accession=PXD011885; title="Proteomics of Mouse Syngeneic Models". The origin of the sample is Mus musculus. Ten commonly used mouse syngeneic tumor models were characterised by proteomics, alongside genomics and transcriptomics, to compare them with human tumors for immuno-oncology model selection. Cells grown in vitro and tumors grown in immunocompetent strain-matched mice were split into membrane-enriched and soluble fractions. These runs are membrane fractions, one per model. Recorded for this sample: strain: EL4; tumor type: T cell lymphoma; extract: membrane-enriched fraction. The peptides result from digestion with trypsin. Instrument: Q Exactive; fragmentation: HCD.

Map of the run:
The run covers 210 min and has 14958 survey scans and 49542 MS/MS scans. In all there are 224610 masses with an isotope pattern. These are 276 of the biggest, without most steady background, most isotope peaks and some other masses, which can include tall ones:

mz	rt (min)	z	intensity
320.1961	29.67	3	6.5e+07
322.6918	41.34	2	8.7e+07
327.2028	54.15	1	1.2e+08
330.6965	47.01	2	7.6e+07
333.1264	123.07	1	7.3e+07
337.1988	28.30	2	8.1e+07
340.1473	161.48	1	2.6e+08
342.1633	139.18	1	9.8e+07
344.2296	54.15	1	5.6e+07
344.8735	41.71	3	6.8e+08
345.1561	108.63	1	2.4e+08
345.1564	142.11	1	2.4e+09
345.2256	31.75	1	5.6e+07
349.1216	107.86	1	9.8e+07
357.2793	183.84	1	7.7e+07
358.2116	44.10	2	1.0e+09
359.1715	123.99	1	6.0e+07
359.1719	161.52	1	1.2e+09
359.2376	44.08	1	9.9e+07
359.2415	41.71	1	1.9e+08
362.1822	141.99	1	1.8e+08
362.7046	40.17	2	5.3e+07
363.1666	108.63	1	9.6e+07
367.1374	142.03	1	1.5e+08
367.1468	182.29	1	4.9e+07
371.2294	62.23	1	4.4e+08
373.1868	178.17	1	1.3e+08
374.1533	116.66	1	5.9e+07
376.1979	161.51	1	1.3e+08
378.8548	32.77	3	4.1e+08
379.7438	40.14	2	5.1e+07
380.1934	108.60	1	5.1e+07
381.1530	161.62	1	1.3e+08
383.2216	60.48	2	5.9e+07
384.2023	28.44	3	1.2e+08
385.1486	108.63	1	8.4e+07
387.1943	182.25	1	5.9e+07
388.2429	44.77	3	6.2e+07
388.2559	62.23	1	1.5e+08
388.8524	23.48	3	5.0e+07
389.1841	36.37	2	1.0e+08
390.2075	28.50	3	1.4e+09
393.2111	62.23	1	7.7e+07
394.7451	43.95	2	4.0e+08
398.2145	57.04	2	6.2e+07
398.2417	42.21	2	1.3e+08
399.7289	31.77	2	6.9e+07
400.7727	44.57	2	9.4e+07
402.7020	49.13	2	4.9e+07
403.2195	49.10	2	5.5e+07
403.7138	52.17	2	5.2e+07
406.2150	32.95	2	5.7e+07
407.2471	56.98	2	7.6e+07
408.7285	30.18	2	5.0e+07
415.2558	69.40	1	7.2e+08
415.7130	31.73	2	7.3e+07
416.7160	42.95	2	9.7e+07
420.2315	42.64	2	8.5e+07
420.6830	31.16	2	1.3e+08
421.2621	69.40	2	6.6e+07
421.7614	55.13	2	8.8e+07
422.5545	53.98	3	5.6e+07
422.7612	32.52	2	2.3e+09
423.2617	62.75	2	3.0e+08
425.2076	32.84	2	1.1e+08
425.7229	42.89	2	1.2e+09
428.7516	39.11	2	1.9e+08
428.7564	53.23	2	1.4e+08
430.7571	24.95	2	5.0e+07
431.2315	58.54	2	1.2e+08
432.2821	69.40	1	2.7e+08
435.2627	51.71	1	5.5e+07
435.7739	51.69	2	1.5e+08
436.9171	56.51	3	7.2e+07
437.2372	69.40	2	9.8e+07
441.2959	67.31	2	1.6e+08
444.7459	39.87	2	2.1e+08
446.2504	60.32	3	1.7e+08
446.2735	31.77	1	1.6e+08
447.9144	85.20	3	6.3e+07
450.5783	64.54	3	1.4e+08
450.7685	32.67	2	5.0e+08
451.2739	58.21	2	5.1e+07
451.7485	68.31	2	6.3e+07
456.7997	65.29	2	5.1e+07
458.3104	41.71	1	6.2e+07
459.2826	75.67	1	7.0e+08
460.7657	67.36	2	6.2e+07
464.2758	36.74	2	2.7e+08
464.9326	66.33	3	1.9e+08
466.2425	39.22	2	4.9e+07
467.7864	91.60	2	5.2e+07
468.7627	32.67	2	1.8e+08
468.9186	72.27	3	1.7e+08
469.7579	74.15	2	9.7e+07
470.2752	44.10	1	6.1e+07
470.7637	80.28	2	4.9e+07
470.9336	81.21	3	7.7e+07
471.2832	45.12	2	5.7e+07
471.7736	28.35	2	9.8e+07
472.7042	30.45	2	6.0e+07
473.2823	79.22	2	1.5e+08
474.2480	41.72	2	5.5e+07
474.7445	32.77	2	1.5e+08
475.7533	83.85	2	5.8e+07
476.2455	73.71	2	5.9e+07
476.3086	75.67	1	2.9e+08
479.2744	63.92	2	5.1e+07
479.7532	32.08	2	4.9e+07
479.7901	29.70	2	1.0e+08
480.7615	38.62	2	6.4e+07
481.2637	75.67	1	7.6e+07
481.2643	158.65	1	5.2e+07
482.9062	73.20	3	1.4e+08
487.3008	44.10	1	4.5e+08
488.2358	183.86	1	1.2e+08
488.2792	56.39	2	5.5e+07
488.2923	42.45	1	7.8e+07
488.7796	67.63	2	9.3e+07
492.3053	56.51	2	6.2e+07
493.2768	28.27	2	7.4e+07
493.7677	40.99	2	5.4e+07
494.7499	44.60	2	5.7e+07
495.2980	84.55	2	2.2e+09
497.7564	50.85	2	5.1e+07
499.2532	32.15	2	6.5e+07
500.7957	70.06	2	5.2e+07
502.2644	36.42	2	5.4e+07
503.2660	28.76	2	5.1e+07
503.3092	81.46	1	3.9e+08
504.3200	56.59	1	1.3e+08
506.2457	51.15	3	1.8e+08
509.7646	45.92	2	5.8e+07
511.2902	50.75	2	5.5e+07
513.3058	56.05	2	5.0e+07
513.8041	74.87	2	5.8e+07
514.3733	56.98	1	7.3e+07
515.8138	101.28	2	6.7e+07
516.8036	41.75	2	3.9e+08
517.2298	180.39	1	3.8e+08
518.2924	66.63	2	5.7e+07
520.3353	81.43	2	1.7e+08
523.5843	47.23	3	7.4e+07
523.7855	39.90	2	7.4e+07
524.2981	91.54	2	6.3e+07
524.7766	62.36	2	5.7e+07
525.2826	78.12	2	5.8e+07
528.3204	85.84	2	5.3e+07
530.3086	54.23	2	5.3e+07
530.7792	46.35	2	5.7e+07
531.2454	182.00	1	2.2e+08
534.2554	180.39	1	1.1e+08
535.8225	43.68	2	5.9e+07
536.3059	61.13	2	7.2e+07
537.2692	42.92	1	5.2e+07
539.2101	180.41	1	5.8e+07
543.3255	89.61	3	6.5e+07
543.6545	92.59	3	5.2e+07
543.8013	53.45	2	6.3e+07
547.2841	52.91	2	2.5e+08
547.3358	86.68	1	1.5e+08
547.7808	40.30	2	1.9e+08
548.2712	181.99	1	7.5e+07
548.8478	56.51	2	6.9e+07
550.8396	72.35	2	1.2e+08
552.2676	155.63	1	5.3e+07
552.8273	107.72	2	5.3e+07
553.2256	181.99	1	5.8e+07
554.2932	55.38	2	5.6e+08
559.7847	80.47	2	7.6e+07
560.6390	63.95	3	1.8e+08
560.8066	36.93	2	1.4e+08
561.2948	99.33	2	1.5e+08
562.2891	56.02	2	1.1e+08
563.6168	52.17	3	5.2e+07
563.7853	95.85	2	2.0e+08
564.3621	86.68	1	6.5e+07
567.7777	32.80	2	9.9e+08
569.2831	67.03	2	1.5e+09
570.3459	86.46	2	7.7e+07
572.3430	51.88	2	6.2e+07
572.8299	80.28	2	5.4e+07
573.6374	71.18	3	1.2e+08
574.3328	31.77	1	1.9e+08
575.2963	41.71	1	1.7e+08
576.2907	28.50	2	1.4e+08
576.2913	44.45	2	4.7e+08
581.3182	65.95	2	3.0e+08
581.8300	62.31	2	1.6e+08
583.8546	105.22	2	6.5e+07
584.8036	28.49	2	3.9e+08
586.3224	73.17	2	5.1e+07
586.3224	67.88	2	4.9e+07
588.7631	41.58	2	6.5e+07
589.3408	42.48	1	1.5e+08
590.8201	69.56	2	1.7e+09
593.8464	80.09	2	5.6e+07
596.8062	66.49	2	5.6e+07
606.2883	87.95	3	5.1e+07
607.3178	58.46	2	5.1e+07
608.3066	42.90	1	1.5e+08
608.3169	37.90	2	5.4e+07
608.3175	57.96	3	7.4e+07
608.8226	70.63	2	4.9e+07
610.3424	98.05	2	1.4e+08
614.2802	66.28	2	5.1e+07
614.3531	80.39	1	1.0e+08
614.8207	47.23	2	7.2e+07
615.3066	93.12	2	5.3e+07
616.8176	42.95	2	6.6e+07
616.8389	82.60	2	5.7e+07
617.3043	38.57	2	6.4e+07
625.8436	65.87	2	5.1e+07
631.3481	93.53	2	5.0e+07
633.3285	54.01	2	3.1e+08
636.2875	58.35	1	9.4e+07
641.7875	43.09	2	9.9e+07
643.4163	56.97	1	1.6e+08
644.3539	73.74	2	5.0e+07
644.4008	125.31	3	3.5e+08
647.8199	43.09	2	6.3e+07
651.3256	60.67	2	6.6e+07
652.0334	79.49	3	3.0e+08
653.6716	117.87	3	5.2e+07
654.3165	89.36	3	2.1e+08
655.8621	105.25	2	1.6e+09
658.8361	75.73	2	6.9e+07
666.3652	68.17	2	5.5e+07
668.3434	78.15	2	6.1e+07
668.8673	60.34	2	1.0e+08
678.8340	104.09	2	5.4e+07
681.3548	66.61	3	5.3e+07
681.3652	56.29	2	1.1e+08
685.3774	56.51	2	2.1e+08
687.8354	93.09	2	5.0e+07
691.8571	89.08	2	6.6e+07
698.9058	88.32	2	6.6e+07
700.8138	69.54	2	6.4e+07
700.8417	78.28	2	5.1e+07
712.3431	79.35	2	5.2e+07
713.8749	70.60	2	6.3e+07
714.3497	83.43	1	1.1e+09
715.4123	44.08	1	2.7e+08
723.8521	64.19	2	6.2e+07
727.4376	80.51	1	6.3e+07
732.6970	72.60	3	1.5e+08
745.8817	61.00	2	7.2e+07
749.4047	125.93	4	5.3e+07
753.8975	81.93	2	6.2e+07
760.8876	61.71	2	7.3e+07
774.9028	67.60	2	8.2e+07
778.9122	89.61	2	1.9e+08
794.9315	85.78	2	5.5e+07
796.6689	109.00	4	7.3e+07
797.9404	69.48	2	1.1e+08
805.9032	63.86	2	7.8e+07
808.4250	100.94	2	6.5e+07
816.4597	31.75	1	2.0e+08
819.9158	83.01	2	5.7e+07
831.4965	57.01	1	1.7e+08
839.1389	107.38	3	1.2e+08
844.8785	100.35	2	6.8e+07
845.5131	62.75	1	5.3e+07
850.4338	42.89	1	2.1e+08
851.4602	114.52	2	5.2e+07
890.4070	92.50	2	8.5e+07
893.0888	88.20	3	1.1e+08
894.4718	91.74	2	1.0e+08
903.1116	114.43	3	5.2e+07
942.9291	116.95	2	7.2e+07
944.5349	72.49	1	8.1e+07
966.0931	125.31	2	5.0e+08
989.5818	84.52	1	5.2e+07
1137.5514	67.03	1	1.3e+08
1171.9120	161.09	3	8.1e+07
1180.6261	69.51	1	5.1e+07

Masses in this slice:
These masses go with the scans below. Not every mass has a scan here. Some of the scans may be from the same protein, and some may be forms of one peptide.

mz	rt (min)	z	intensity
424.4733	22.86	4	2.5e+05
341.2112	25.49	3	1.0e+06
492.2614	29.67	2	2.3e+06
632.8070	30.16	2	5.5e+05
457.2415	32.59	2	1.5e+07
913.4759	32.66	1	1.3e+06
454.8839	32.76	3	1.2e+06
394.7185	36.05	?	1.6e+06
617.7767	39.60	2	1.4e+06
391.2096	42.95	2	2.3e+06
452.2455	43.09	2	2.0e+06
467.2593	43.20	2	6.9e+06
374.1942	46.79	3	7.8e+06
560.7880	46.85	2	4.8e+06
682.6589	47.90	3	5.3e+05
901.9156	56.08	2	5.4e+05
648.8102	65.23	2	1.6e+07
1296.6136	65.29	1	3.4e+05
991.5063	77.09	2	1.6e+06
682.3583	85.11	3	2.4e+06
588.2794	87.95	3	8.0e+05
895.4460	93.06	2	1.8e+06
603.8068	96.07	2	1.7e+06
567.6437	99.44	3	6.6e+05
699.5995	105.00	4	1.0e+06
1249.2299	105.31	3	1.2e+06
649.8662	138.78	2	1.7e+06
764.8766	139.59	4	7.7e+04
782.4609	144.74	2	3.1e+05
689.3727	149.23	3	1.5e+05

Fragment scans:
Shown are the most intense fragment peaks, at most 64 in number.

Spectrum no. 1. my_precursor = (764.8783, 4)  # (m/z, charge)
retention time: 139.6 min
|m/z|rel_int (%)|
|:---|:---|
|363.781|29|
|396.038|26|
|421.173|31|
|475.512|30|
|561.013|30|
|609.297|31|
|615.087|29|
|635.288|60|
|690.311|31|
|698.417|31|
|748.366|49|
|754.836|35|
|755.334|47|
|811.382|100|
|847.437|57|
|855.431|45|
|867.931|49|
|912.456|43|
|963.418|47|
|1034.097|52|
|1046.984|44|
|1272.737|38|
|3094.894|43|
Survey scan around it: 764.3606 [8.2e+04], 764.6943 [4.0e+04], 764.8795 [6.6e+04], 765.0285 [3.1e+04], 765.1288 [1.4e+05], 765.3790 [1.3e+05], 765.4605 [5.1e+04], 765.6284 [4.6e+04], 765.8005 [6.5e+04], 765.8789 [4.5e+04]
Candidates, best first: {"HEEEGIDTLHFAELLMTSGVVLC(cam)DNVK": "90%"}
From: CCR4-NOT transcription complex subunit 8 (Cnot8, Q9D8X5)
Fragment matches: 635.288 y5 | 748.366 y6 | 847.437 y7 | 690.311 b12²⁺ | 754.836 b13²⁺ | 811.382 b14²⁺ | 867.931 b15²⁺ | 1046.984 b19-H2O²⁺ | 755.334 b13²⁺ M+1

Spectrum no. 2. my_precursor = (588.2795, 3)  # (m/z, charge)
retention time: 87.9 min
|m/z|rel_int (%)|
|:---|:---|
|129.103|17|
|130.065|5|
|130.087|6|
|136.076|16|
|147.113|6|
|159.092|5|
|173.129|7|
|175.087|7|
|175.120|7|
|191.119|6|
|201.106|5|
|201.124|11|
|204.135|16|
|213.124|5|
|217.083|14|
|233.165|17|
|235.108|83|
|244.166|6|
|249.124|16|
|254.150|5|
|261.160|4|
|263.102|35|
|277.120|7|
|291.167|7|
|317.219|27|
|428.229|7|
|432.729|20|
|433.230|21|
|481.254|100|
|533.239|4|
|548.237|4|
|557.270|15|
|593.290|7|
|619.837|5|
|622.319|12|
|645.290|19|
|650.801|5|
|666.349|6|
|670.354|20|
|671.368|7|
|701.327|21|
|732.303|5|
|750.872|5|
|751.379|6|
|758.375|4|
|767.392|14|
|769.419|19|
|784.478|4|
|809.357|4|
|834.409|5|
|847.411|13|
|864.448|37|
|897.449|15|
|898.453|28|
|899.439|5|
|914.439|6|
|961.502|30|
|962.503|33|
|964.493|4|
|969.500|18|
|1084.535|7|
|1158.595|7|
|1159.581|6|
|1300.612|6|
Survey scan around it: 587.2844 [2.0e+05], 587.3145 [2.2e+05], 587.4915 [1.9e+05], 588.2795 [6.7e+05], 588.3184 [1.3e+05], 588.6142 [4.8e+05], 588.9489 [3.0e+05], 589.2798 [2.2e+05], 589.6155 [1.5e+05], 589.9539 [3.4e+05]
Candidates, best first: {"DFVTDTDAEVLEHSGK": "99%"}
From: Transcriptional regulator ATRX (Atrx, Q61687)
Fragment matches: 147.113 y1 | 204.135 y2 | 291.167 y3 | 428.229 y4 | 557.270 y5 | 670.354 y6 | 769.419 y7 | 898.453 y8 | 969.500 y9 | 1084.535 y10 | 593.290 y11²⁺ | 1300.612 y12 | 650.801 y12²⁺ | 701.327 y13²⁺ | 750.872 y14²⁺ | 263.102 b2 | 129.103 y1-H2O | 130.087 y1-NH3 | 235.108 a2 | 751.379 y14²⁺ M+1

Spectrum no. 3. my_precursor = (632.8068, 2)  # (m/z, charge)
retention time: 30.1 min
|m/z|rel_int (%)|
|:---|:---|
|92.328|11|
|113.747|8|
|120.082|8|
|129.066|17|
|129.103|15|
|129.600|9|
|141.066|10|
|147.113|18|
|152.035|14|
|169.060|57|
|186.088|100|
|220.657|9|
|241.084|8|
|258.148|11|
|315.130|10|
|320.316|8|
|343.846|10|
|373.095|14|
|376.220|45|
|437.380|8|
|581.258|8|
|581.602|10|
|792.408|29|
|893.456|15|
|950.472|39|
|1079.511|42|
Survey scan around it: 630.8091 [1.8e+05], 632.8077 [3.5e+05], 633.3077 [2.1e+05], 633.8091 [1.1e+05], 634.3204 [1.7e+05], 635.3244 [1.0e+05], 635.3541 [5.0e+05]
Candidates, best first: {"GQEGTSSEITQK": "99%"}
From: Centromere protein C (Cenpc, P49452)
Fragment matches: 147.113 y1 | 376.220 y3 | 792.408 y7 | 893.456 y8 | 950.472 y9 | 1079.511 y10 | 186.088 b2 | 315.130 b3 | 129.103 y1-H2O | 258.148 y2-NH3 | 169.060 b2-NH3

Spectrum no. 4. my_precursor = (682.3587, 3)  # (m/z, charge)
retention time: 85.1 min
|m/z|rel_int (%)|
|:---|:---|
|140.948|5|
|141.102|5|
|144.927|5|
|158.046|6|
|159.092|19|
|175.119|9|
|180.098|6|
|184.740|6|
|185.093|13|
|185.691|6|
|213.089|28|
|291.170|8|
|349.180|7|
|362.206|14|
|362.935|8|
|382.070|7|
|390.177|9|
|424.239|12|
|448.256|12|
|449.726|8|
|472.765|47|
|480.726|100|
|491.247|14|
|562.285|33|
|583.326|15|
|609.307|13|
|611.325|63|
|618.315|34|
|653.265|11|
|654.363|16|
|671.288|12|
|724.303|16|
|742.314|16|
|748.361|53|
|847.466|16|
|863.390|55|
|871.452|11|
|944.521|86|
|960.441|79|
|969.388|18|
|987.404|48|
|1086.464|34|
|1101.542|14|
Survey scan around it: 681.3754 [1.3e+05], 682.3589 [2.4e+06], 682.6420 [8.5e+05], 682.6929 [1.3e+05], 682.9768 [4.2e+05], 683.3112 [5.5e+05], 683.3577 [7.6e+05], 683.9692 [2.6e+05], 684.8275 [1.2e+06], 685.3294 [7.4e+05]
Candidates, best first: {"VREVMQGATEPPSVFLER": "60%"}
From: LOC72520 protein (LOC72520, Q811J2), if the peptide is right
Fragment matches: 175.119 y1 | 847.466 y7 | 424.239 y7²⁺ | 944.521 y8 | 472.765 y8²⁺ | 871.452 b8 | 1101.542 b10

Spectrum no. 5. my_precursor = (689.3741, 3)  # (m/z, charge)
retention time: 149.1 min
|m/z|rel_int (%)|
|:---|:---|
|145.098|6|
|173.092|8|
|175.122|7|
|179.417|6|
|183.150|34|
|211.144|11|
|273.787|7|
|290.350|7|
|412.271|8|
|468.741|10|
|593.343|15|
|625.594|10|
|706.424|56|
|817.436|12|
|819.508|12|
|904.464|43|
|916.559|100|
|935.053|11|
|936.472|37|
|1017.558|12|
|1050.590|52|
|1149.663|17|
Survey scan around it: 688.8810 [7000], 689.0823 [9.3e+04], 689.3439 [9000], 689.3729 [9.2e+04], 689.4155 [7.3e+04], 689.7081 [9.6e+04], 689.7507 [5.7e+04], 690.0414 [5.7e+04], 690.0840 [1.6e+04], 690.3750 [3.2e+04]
Candidates, best first: {"TAWQHLQALISEAEEVLK": "90%"}
From: Truncated env (env, O70314)
Fragment matches: 817.436 y7 | 904.464 y8 | 1017.558 y9 | 173.092 b2 | 936.472 b8 | 468.741 b8²⁺ | 145.098 a2
Probable co-eluting peptide: IDLRPVLGEGVPILASFLR/3 at m/z 689.08, with 175.122 y1 | 593.343 y5 | 706.424 y6 | 819.508 y7 | 1149.663 b11

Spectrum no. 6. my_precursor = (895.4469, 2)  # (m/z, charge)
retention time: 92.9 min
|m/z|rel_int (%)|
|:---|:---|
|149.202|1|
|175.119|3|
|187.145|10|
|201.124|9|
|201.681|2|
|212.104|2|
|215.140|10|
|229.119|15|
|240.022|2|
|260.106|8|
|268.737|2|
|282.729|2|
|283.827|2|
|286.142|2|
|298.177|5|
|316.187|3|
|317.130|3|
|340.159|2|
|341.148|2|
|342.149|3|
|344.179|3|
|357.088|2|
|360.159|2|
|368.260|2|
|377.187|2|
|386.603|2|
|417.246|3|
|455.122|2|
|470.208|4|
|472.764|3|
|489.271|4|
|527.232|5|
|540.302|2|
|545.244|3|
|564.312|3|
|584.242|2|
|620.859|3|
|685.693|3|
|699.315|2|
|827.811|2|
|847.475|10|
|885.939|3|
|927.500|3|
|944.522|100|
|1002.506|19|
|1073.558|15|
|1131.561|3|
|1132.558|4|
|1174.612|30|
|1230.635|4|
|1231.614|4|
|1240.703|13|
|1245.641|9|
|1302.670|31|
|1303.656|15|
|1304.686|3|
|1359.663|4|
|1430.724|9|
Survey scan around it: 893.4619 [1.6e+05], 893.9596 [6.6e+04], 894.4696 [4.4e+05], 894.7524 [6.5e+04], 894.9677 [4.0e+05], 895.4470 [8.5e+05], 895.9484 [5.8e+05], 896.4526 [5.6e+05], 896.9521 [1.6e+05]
Candidates, best first: {"EVMQGATEPPSVFLER": "99%"}
From: LOC72520 protein (LOC72520, Q811J2)
Fragment matches: 175.119 y1 | 417.246 y3 | 564.312 y4 | 847.475 y7 | 944.522 y8 | 472.764 y8²⁺ | 1073.558 y9 | 1174.612 y10 | 1245.641 y11 | 1302.670 y12 | 1430.724 y13 | 229.119 b2 | 360.159 b3 | 545.244 b5 | 927.500 y8-NH3 | 342.149 b3-H2O | 470.208 b4-H2O | 527.232 b5-H2O | 699.315 b7-H2O | 201.124 a2 | 260.106 int MQ | 317.130 int MQG
Probable co-eluting peptide: TITLEVEPSDTIENVK/2 at m/z 894.47, with 215.140 b2 | 316.187 b3 | 489.271 y4 | 1002.506 y9 | 1131.561 y10 | 1359.663 y12

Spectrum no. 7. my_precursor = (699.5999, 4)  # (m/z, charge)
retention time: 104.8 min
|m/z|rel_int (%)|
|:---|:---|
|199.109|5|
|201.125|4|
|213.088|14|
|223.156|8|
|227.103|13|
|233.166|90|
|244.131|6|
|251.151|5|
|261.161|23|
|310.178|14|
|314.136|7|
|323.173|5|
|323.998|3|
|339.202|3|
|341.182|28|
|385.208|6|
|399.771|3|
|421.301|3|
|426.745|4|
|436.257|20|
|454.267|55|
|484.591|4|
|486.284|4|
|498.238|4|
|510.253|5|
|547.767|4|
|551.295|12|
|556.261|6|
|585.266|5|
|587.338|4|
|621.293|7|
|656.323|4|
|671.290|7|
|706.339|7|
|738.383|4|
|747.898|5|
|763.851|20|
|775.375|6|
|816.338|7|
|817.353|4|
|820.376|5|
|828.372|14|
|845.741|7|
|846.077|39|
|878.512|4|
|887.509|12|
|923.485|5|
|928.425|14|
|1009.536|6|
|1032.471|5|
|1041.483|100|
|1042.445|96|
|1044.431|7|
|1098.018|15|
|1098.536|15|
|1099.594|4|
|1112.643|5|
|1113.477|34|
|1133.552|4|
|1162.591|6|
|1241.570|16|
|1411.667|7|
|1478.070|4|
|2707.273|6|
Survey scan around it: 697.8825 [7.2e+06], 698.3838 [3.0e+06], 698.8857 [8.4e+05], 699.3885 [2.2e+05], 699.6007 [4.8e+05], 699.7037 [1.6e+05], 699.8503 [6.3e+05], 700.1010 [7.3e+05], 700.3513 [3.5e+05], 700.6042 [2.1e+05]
Candidates, best first: {"LFPDKLPESLEDGLKAPEC(cam)ASGMYK": "99%"}
From: a variant or close relative of Transcription factor 7 (Tcf7, Q00417)
Fragment matches: 310.178 y2 | 498.238 y4 | 585.266 y5 | 816.338 y7 | 1042.445 y9 | 1113.477 y10 | 1241.570 y11 | 621.293 y11²⁺ | 1411.667 y13 | 706.339 y13²⁺ | 763.851 y14²⁺ | 828.372 y15²⁺ | 928.425 y17²⁺ | 1041.483 y19²⁺ | 1098.018 y20²⁺ | 845.741 y23³⁺ | 261.161 b2 | 1032.471 y19-H2O²⁺ | 923.485 b8-NH3 | 1009.536 b9-H2O | 233.166 a2 | 199.109 int PE-CO | 201.125 int SL | 213.088 int PD | 227.103 int PE | 244.131 int DK | 314.136 int PES | 341.182 int PDK | 454.267 int PDKL | 556.261 int PESLE | 671.290 int PESLED

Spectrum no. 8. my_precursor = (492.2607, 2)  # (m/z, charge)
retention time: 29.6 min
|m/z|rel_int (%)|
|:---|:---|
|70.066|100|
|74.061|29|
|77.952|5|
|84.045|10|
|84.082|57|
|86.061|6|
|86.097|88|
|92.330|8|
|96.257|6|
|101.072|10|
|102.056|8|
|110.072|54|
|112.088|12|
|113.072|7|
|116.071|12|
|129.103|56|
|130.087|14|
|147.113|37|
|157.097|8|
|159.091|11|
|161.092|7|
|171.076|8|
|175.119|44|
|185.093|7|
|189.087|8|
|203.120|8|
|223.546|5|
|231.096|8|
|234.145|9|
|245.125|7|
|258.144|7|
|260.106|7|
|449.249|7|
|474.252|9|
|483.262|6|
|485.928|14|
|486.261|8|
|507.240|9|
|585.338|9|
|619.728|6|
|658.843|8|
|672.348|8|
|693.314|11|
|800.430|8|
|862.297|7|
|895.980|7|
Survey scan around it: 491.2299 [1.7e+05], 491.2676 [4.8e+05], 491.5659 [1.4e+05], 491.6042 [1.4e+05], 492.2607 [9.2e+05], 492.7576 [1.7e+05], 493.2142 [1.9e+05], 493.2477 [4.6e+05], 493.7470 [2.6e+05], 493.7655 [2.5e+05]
Candidates, best first: not identified

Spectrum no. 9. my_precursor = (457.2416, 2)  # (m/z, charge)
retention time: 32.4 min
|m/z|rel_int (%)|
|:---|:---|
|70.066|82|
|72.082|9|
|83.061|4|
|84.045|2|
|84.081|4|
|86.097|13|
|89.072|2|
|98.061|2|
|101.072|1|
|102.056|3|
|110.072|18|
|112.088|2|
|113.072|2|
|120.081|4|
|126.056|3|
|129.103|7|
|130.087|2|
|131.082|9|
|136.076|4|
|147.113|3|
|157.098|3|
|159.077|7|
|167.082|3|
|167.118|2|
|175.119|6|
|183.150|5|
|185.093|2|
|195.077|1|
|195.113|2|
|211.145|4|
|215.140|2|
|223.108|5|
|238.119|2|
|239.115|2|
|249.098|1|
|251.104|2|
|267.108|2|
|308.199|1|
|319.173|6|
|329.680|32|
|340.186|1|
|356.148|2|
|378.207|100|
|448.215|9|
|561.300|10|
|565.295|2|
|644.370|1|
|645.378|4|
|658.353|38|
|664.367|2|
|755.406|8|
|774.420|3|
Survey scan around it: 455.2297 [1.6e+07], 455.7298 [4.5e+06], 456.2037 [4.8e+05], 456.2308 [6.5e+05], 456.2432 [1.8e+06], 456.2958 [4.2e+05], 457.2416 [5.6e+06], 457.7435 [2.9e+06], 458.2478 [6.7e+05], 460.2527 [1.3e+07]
Candidates, best first: {"ASPPLEGSR": "99%"}
From: Epoxide hydrolase 1 (Ephx1, Q9D379)
Fragment matches: 175.119 y1 | 319.173 y3 | 448.215 y4 | 561.300 y5 | 658.353 y6 | 329.680 y6²⁺ | 755.406 y7 | 378.207 y7²⁺ | 159.077 b2 | 238.119 b3-H2O | 131.082 a2 | 157.098 int SP-CO | 167.082 int SP-H2O | 167.118 int PP-CO | 183.150 int PL-CO | 185.093 int SP | 195.113 int PP | 211.145 int PL | 308.199 int PPL | 340.186 int PLE | 70.066 immonium P | 84.045 immonium E-H2O | 86.097 immonium L/I | 102.056 immonium E | 112.088 immonium R-NH3

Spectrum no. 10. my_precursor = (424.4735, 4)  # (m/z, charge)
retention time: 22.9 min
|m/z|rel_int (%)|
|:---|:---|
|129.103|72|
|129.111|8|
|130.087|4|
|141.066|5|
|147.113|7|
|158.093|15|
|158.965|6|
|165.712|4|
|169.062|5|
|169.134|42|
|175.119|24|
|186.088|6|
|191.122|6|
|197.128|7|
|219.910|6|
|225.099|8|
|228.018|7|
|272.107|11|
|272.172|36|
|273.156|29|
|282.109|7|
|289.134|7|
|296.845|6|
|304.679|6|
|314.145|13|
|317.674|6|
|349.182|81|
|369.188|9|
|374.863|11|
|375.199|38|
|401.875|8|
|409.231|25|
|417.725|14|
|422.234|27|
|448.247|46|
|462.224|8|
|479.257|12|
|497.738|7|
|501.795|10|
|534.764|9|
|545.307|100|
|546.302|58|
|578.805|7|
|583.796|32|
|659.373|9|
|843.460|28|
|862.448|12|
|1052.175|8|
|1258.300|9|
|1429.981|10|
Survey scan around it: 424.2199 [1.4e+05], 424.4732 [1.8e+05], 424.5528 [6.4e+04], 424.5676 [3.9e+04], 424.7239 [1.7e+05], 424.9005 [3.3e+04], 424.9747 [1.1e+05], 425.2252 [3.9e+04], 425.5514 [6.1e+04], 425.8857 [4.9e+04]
Candidates, best first: {"KC(cam)PESHSKPVPVSSR": "90%"}
From: Centromere protein C (Cenpc, P49452)
Fragment matches: 175.119 y1 | 349.182 y3 | 448.247 y4 | 545.307 y5 | 273.156 y5²⁺ | 289.134 b2 | 158.093 y1-NH3 | 272.107 b2-NH3

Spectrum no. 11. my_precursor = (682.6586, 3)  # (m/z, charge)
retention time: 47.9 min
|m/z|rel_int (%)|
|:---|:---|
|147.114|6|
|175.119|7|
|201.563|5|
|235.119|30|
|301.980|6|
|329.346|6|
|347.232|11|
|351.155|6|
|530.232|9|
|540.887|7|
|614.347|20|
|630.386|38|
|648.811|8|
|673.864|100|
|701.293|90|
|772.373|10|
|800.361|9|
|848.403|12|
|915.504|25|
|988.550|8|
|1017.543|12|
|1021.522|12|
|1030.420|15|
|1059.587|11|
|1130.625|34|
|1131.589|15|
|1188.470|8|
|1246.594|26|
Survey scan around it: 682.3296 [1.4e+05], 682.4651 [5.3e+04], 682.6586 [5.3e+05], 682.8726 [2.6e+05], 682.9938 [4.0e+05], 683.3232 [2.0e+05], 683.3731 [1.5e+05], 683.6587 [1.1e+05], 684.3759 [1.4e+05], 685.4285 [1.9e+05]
Candidates, best first: {"SRGGGDGNVDDTGNNPSVSLK": "90%"}
From: Transcriptional regulator ATRX (Atrx, Q61687)
Fragment matches: 147.114 y1 | 347.232 y3 | 630.386 y6 | 915.504 y9 | 1246.594 y12 | 530.232 b6 | 701.293 b8 | 351.155 b8²⁺ | 800.361 b9 | 1030.420 b11 | 1188.470 b13 | 772.373 a9

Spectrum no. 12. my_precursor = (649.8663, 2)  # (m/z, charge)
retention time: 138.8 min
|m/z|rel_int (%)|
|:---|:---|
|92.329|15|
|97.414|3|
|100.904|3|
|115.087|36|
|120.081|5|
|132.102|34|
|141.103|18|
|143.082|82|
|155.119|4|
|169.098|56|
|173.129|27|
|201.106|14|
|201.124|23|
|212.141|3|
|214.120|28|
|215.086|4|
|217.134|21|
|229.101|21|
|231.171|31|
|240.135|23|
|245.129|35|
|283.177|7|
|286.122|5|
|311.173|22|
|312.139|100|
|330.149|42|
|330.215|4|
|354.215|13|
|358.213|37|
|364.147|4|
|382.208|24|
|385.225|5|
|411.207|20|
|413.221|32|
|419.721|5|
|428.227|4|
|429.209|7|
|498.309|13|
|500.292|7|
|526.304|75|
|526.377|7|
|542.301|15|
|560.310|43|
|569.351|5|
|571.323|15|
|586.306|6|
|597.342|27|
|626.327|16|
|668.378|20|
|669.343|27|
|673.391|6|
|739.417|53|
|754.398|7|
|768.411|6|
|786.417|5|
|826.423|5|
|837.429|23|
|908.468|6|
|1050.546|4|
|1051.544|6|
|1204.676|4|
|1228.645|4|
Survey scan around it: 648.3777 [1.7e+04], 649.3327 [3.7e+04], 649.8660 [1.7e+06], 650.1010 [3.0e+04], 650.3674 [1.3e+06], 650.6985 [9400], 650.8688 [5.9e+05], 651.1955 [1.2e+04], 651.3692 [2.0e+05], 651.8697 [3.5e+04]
Candidates, best first: {"AAAPAPFLPMTVL": "99%"}
From: Transcription factor 7 (Tcf7, Q00417)
Fragment matches: 132.102 y1 | 231.171 y2 | 560.310 y5 | 673.391 y6 | 143.082 b2 | 214.120 b3 | 311.173 b4 | 382.208 b5 | 626.327 b7 | 739.417 b8 | 542.301 y5-H2O | 1050.546 b11-H2O | 115.087 a2 | 283.177 a4 | 354.215 a5 | 240.135 int AAP | 312.139 int PMT-H2O | 330.149 int PMT | 358.213 int PFL | 413.221 int PAPF | 526.304 int PAPFL | 586.306 int PFLPM | 120.081 immonium F | 1051.544 b11-H2O M+1

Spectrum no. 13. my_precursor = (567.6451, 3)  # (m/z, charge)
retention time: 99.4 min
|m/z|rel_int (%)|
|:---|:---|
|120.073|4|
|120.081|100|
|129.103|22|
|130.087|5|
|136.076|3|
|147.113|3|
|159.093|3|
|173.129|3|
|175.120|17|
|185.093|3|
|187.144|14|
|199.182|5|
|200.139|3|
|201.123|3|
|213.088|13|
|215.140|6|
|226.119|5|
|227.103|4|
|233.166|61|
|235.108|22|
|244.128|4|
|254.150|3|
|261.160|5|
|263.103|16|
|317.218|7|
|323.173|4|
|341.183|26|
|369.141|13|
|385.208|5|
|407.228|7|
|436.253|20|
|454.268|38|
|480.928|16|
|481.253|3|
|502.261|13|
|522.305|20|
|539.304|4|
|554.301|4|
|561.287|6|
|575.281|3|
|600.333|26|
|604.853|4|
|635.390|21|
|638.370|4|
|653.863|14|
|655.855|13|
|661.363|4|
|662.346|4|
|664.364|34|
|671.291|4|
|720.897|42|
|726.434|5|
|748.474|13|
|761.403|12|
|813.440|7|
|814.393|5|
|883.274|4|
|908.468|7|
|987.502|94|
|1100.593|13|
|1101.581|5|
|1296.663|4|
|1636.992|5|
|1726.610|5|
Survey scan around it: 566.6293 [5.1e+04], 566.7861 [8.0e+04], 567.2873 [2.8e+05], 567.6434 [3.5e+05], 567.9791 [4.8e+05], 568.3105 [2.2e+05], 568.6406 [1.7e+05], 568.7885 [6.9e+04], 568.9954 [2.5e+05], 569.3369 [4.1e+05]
Compared with scan 7, this peptide measures about 1094.46 Da lighter. The peaks in common include scan 7's b2. Shifted by that mass, divided by the ion's charge: scan 7's y11 to 147.113 (y1 here), y13 to 317.218 (y3 here), y23³⁺ to 480.928 (y13³⁺ here).
Candidates, best first: {"LFPDKLPESLEDGLK": "99%"}
From: Transcription factor 7 (Tcf7, Q00417)
Fragment matches: 147.113 y1 | 317.218 y3 | 561.287 y5 | 761.403 y7 | 987.502 y9 | 1100.593 y10 | 480.928 y13³⁺ | 261.160 b2 | 129.103 y1-H2O | 130.087 y1-NH3 | 233.166 a2 | 173.129 int SL-CO | 185.093 int PD-CO | 201.123 int SL | 213.088 int PD | 227.103 int PE | 244.128 int DK | 341.183 int PDK | 454.268 int PDKL | 671.291 int PESLED | 120.081 immonium F

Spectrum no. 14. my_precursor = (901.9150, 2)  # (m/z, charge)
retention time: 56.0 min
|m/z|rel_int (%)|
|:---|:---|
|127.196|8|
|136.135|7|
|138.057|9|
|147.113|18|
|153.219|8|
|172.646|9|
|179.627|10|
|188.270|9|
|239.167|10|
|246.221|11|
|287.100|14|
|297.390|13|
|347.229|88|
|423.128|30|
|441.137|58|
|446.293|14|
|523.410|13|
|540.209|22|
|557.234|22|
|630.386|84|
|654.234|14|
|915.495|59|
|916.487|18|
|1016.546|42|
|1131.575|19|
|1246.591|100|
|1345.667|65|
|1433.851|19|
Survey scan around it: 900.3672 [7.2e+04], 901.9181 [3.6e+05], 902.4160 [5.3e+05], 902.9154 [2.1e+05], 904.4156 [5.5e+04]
Compared with scan 11, the neutral mass is about 243.14 Da lighter. Recurring here: scan 11's y1, y3, y6, y9 and y12. Moved by the same mass: scan 11's b6 to 287.100 (b4 here), b9 to 557.234 (b7 here).
Candidates, best first: {"GGGDGNVDDTGNNPSVSLK": "99%"}
From: Transcriptional regulator ATRX (Atrx, Q61687)
Fragment matches: 147.113 y1 | 347.229 y3 | 630.386 y6 | 915.495 y9 | 1016.546 y10 | 1131.575 y11 | 1246.591 y12 | 1345.667 y13 | 287.100 b4 | 557.234 b7 | 441.137 b6-NH3 | 540.209 b7-NH3

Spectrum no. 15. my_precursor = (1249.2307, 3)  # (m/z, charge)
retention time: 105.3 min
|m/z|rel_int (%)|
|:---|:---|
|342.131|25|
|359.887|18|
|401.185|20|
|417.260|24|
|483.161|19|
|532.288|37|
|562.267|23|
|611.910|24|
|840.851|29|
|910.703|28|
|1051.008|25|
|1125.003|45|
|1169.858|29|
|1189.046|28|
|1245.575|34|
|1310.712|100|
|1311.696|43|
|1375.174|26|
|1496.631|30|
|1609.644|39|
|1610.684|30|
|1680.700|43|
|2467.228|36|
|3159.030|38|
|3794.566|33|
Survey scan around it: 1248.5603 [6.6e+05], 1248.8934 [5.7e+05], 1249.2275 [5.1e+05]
Candidates, best first: {"PQLDSGGGGAGAGDDLGAPDELLAFQDEGEEQDDKNR isolated at M+2": "60%"}
From: a variant or close relative of Transcription factor 7 (Tcf7, Q00417), if the peptide is right
Fragment matches: 417.260 y3 | 532.288 y4 | 1609.644 y13 | 1680.700 y14 | 840.851 y14²⁺ | 1496.631 b18

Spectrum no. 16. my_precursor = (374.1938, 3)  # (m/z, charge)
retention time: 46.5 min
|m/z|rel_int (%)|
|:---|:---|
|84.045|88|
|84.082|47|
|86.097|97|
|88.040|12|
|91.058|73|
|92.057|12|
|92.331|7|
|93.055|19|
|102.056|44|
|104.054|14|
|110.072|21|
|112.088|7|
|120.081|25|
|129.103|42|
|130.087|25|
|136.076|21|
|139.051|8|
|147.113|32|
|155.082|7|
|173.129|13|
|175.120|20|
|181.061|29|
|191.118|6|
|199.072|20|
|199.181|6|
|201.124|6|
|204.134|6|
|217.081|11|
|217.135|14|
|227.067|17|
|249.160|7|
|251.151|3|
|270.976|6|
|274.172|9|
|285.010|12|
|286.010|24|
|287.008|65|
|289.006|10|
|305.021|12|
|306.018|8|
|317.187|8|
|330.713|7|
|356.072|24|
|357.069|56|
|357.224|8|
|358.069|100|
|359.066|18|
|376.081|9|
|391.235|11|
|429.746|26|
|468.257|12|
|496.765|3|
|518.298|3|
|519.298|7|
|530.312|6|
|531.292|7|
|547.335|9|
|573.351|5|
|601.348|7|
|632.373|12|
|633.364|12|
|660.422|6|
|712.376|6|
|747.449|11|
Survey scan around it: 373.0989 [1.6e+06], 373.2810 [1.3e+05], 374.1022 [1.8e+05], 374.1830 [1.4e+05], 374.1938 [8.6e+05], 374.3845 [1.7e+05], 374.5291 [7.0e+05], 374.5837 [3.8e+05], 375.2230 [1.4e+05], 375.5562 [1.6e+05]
Candidates, best first: {"EDESIRPFK": "99%"}
From: Epoxide hydrolase 1 (Ephx1, Q9D379)
Fragment matches: 147.113 y1 | 391.235 y3 | 547.335 y4 | 274.172 y4²⁺ | 660.422 y5 | 330.713 y5²⁺ | 747.449 y6 | 129.103 y1-H2O | 130.087 y1-NH3 | 530.312 y4-NH3 | 429.746 y7-H2O²⁺ | 227.067 b2-H2O | 102.056 a1 | 217.081 a2 | 357.224 int SIR | 84.045 immonium E-H2O | 84.082 immonium K-NH3 | 86.097 immonium L/I | 88.040 immonium D | 112.088 immonium R-NH3 | 120.081 immonium F

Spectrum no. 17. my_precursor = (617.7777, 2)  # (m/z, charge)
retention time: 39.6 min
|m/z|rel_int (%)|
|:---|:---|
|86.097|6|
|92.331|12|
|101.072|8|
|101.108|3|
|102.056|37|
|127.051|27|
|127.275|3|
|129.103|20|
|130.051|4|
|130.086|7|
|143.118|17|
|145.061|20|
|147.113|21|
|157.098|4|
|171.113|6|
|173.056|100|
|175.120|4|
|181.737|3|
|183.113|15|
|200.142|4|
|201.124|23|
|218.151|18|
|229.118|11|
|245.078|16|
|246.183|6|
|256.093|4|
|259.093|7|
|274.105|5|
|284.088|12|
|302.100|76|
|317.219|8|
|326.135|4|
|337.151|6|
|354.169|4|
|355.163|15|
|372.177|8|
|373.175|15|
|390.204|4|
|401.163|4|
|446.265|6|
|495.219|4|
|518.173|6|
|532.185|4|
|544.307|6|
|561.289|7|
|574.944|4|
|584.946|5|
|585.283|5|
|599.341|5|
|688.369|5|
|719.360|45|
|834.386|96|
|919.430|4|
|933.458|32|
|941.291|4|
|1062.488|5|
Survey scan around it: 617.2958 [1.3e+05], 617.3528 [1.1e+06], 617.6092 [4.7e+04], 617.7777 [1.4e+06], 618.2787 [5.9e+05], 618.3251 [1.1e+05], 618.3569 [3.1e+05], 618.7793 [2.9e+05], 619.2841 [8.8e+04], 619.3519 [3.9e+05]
Candidates, best first: {"GDEVDGTDEVAK": "99%"}
From: Poly [ADP-ribose] polymerase (Parp1, Q921K2)
Fragment matches: 147.113 y1 | 218.151 y2 | 317.219 y3 | 446.265 y4 | 561.289 y5 | 719.360 y7 | 834.386 y8 | 933.458 y9 | 1062.488 y10 | 173.056 b2 | 302.100 b3 | 401.163 b4 | 129.103 y1-H2O | 130.086 y1-NH3 | 200.142 y2-H2O | 201.124 y2-NH3 | 284.088 b3-H2O | 145.061 a2 | 274.105 a3 | 373.175 a4 | 143.118 int VA-CO | 171.113 int VA | 229.118 int EV | 245.078 int DE | 101.108 immonium K | 102.056 immonium E

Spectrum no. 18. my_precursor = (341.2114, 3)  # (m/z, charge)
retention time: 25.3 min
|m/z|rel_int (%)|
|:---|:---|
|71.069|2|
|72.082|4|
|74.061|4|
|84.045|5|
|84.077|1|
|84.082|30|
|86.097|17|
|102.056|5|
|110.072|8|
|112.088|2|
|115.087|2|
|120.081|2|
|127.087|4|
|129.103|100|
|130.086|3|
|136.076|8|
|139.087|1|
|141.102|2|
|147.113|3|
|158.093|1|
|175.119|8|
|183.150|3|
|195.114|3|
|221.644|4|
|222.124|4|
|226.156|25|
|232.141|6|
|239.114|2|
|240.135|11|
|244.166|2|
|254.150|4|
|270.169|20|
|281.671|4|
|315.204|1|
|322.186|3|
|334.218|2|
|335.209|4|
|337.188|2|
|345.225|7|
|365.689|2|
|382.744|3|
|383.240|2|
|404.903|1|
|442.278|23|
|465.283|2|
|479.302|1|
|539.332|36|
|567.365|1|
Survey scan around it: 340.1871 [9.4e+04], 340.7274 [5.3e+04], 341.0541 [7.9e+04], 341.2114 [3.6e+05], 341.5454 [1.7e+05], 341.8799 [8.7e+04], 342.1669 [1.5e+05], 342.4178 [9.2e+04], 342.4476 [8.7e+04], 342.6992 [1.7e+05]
Candidates, best first: {"EKPKPPLGR": "99%"}
From: LOC72520 protein (LOC72520, Q811J2)
Fragment matches: 175.119 y1 | 232.141 y2 | 345.225 y3 | 442.278 y4 | 221.644 y4²⁺ | 539.332 y5 | 270.169 y5²⁺ | 334.218 y6²⁺ | 382.744 y7²⁺ | 158.093 y1-NH3 | 240.135 b2-H2O | 337.188 b3-H2O | 465.283 b4-H2O | 281.671 b5-H2O²⁺ | 102.056 a1 | 335.209 parent-H2O³⁺ | 84.045 immonium E-H2O | 84.082 immonium K-NH3 | 86.097 immonium L/I | 112.088 immonium R-NH3

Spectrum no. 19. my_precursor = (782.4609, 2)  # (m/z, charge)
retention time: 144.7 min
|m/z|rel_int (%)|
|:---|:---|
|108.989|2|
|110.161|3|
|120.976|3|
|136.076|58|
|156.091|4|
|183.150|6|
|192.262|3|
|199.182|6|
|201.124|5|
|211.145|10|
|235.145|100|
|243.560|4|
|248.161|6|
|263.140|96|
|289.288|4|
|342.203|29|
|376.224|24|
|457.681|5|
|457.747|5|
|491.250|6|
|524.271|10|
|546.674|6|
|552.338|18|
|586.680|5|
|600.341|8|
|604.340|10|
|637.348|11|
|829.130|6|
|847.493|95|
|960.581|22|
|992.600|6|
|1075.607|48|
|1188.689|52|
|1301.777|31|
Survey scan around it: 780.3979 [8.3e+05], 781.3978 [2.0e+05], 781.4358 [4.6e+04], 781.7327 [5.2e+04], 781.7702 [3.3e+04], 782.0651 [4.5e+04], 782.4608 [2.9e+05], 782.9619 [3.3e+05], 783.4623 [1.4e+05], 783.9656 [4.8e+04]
Candidates, best first: {"YVILDIPLLFETK": "99%"}
From: Dephospho-CoA kinase domain-containing protein (Dcakd, Q8BHC4)
Fragment matches: 248.161 y2 | 524.271 y4 | 847.493 y7 | 960.581 y8 | 1075.607 y9 | 1188.689 y10 | 1301.777 y11 | 263.140 b2 | 376.224 b3 | 604.340 b5 | 235.145 a2 | 183.150 int IP-CO | 211.145 int IP | 342.203 int ILD | 491.250 int LFET | 600.341 int PLLFE | 136.076 immonium Y

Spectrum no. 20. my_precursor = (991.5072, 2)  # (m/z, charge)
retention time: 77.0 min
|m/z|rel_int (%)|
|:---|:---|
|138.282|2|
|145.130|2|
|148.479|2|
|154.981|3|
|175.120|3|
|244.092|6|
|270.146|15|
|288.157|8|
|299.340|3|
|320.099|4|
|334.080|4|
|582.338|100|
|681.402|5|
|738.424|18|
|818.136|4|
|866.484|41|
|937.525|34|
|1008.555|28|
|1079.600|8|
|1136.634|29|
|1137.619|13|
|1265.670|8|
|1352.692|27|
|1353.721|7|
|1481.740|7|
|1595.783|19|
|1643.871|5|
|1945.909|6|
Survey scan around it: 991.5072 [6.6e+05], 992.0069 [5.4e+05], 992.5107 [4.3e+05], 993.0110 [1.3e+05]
Candidates, best first: {"SSLVNESEGAAAGAGVPGPGVR": "99%"}
From: Transcription factor 7 (Tcf7, Q00417)
Fragment matches: 175.120 y1 | 582.338 y6 | 681.402 y7 | 738.424 y8 | 866.484 y10 | 937.525 y11 | 1008.555 y12 | 1079.600 y13 | 1136.634 y14 | 1265.670 y15 | 1352.692 y16 | 1481.740 y17 | 1595.783 y18 | 288.157 b3 | 270.146 b3-H2O | 244.092 int NE

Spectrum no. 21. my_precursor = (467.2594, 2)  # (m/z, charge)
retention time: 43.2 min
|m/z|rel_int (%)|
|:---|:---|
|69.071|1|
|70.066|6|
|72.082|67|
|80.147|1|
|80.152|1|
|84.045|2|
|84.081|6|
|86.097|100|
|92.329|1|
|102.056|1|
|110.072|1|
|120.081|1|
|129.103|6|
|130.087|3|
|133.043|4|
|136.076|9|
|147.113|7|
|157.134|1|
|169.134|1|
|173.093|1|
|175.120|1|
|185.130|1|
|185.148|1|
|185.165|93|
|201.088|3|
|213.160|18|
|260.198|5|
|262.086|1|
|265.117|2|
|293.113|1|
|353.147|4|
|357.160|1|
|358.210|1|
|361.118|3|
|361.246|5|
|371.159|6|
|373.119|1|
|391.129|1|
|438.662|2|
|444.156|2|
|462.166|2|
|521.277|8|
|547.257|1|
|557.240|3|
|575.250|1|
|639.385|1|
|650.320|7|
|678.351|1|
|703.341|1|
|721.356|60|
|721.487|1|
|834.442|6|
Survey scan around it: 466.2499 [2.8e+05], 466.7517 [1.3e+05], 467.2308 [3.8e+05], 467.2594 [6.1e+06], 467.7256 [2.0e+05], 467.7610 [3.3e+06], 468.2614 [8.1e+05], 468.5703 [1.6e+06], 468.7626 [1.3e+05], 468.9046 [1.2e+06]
Candidates, best first: {"VIAEC(cam)TLK": "99%"}
From: Transcription factor 7 (Tcf7, Q00417)
Fragment matches: 147.113 y1 | 260.198 y2 | 361.246 y3 | 521.277 y4 | 650.320 y5 | 721.356 y6 | 834.442 y7 | 213.160 b2 | 129.103 y1-H2O | 130.087 y1-NH3 | 703.341 y6-H2O | 185.165 a2 | 157.134 int IA-CO | 173.093 int AE-CO | 185.130 int IA | 201.088 int AE | 262.086 int C(cam)T | 361.118 int AEC(cam) | 373.119 int EC(cam)T-H2O | 391.129 int EC(cam)T | 462.166 int AEC(cam)T | 72.082 immonium V | 84.045 immonium E-H2O | 84.081 immonium K-NH3 | 86.097 immonium L/I | 102.056 immonium E | 133.043 immonium C(cam)

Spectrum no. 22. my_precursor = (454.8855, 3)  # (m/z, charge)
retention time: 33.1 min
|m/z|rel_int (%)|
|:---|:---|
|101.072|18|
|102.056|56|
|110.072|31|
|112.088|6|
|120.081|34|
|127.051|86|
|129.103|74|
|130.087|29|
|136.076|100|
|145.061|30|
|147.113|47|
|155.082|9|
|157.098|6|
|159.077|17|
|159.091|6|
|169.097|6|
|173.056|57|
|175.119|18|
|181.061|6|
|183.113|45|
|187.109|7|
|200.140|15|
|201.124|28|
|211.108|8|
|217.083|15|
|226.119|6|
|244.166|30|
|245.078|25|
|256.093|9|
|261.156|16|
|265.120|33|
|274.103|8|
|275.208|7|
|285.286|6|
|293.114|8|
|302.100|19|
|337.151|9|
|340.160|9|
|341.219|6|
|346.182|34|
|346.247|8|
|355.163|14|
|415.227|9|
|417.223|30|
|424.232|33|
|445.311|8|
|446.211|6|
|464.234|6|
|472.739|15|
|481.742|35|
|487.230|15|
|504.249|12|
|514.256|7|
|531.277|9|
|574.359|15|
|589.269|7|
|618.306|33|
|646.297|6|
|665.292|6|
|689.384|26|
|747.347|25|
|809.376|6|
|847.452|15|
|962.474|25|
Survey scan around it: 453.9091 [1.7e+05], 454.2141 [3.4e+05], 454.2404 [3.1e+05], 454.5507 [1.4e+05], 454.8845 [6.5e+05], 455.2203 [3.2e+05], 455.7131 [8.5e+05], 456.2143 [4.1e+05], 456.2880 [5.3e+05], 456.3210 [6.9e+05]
Relative to scan 17, the neutral mass is about 128.09 Da heavier. Shared peaks include scan 17's b2, b3 and y1. Moved by the same mass: that scan's y2 to 346.247 (y3 here), y3 to 445.311 (y4 here), y4 to 574.359 (y5 here), y5 to 689.384 (y6 here), y7 to 847.452 (y8 here).
Candidates, best first: {"GDEVDGTDEVAKK": "99%"}
From: Poly [ADP-ribose] polymerase (Parp1, Q921K2)
Fragment matches: 147.113 y1 | 275.208 y2 | 346.247 y3 | 445.311 y4 | 574.359 y5 | 689.384 y6 | 847.452 y8 | 424.232 y8²⁺ | 962.474 y9 | 481.742 y9²⁺ | 531.277 y10²⁺ | 173.056 b2 | 302.100 b3 | 129.103 y1-H2O | 130.087 y1-NH3 | 415.227 y8-H2O²⁺ | 472.739 y9-H2O²⁺ | 145.061 a2 | 274.103 a3 | 102.056 immonium E
Probable co-eluting peptide: TTHFVEGGDAGNR/3 at m/z 454.21, with 175.119 y1 | 340.160 b3 | 346.182 y3 | 417.223 y4 | 487.230 b4 | 589.269 y6

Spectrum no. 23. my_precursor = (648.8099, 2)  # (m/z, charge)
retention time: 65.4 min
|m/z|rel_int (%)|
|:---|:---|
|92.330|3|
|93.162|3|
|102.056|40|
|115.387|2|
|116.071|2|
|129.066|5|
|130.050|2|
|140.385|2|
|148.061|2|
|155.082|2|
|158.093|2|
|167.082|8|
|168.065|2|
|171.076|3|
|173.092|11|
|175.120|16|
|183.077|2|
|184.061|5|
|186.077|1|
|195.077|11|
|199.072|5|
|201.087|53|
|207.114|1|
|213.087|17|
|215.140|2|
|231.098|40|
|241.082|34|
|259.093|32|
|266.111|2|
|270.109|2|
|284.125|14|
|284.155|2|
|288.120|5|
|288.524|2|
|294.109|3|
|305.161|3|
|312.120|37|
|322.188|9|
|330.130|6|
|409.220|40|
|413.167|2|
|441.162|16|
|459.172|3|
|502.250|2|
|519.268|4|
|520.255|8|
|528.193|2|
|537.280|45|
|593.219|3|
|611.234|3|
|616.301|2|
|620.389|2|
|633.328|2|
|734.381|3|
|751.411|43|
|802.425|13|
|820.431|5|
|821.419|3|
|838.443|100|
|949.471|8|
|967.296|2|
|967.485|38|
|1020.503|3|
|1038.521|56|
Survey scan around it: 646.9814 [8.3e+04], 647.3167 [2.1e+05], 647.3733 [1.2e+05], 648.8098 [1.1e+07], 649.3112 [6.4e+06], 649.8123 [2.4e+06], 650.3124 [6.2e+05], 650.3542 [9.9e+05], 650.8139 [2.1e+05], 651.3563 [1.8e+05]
Candidates, best first: {"EEAESTLQSFR": "99%"}
From: Vimentin (Vim, P20152)
Fragment matches: 175.120 y1 | 322.188 y2 | 409.220 y3 | 537.280 y4 | 751.411 y6 | 838.443 y7 | 967.485 y8 | 1038.521 y9 | 259.093 b2 | 330.130 b3 | 459.172 b4 | 158.093 y1-NH3 | 305.161 y2-NH3 | 519.268 y4-H2O | 520.255 y4-NH3 | 734.381 y6-NH3 | 820.431 y7-H2O | 821.419 y7-NH3 | 949.471 y8-H2O | 1020.503 y9-H2O | 241.082 b2-H2O | 312.120 b3-H2O | 441.162 b4-H2O | 528.193 b5-H2O | 102.056 a1 | 231.098 a2 | 173.092 int EA-CO | 183.077 int EA-H2O | 201.087 int EA | 215.140 int TL | 270.109 int AES-H2O | 288.120 int AES

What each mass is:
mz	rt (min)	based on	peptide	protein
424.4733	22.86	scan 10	KC(cam)PESHSKPVPVSSR	Cenpc
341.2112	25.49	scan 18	EKPKPPLGR	LOC72520 protein (Q811J2)
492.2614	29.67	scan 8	unknown	-
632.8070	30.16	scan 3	GQEGTSSEITQK	Cenpc
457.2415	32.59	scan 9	ASPPLEGSR	Ephx1
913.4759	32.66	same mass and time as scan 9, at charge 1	ASPPLEGSR	Ephx1
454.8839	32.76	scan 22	GDEVDGTDEVAKK	Parp1
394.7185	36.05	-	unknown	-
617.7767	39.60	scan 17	GDEVDGTDEVAK	Parp1
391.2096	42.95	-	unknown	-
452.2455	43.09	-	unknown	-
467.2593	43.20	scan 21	VIAEC(cam)TLK	Tcf7
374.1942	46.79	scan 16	EDESIRPFK	Ephx1
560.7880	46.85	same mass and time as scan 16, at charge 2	EDESIRPFK	Ephx1
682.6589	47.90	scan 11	SRGGGDGNVDDTGNNPSVSLK	Atrx
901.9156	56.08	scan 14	GGGDGNVDDTGNNPSVSLK	Atrx
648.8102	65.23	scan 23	EEAESTLQSFR	Vim
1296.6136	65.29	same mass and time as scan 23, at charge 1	EEAESTLQSFR	Vim
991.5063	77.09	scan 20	SSLVNESEGAAAGAGVPGPGVR	Tcf7
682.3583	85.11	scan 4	VREVMQGATEPPSVFLER (uncertain)	LOC72520 protein (Q811J2), if the peptide is right
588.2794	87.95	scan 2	DFVTDTDAEVLEHSGK	Atrx
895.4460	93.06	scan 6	EVMQGATEPPSVFLER	LOC72520 protein (Q811J2)
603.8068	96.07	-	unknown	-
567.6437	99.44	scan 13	LFPDKLPESLEDGLK	Tcf7
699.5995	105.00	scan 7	LFPDKLPESLEDGLKAPEC(cam)ASGMYK	a variant or close relative of Tcf7
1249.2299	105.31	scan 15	PQLDSGGGGAGAGDDLGAPDELLAFQDEGEEQDDKNR isolated at M+2 (uncertain)	a variant or close relative of Tcf7, if the peptide is right
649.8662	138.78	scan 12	AAAPAPFLPMTVL	Tcf7
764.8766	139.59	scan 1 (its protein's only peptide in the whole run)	HEEEGIDTLHFAELLMTSGVVLC(cam)DNVK	Cnot8 (rests on one peptide)
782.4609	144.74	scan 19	YVILDIPLLFETK	Dcakd
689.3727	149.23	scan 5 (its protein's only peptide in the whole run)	TAWQHLQALISEAEEVLK	env (rests on one peptide)

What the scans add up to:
- Scans 2, 11 and 14: 3 peptides of Transcriptional regulator ATRX (Atrx, Q61687). These scans cover residues 1945-1965 and 1987-2002 of its 2476 residues.
- Scans 3 and 10: 2 peptides of Centromere protein C (Cenpc, P49452). These scans cover residues 75-89 and 204-215 of its 906 residues.
- Scans 6 and 18: 2 peptides of LOC72520 protein (LOC72520, Q811J2). These scans cover residues 169-177 and 404-419 of its 496 residues. Scan 4 may belong here too.
- Scans 7, 12, 13, 20 and 21: 5 peptides of Transcription factor 7 (Tcf7, Q00417) or of its close relatives. Scan 15 may belong here too.
- Scans 9 and 16: 2 peptides of Epoxide hydrolase 1 (Ephx1, Q9D379). These scans cover residues 44-52 and 72-80 of its 455 residues.
- Scans 17 and 22: 2 peptides of Poly [ADP-ribose] polymerase (Parp1, Q921K2). These scans cover residues 210-222 of its 1014 residues.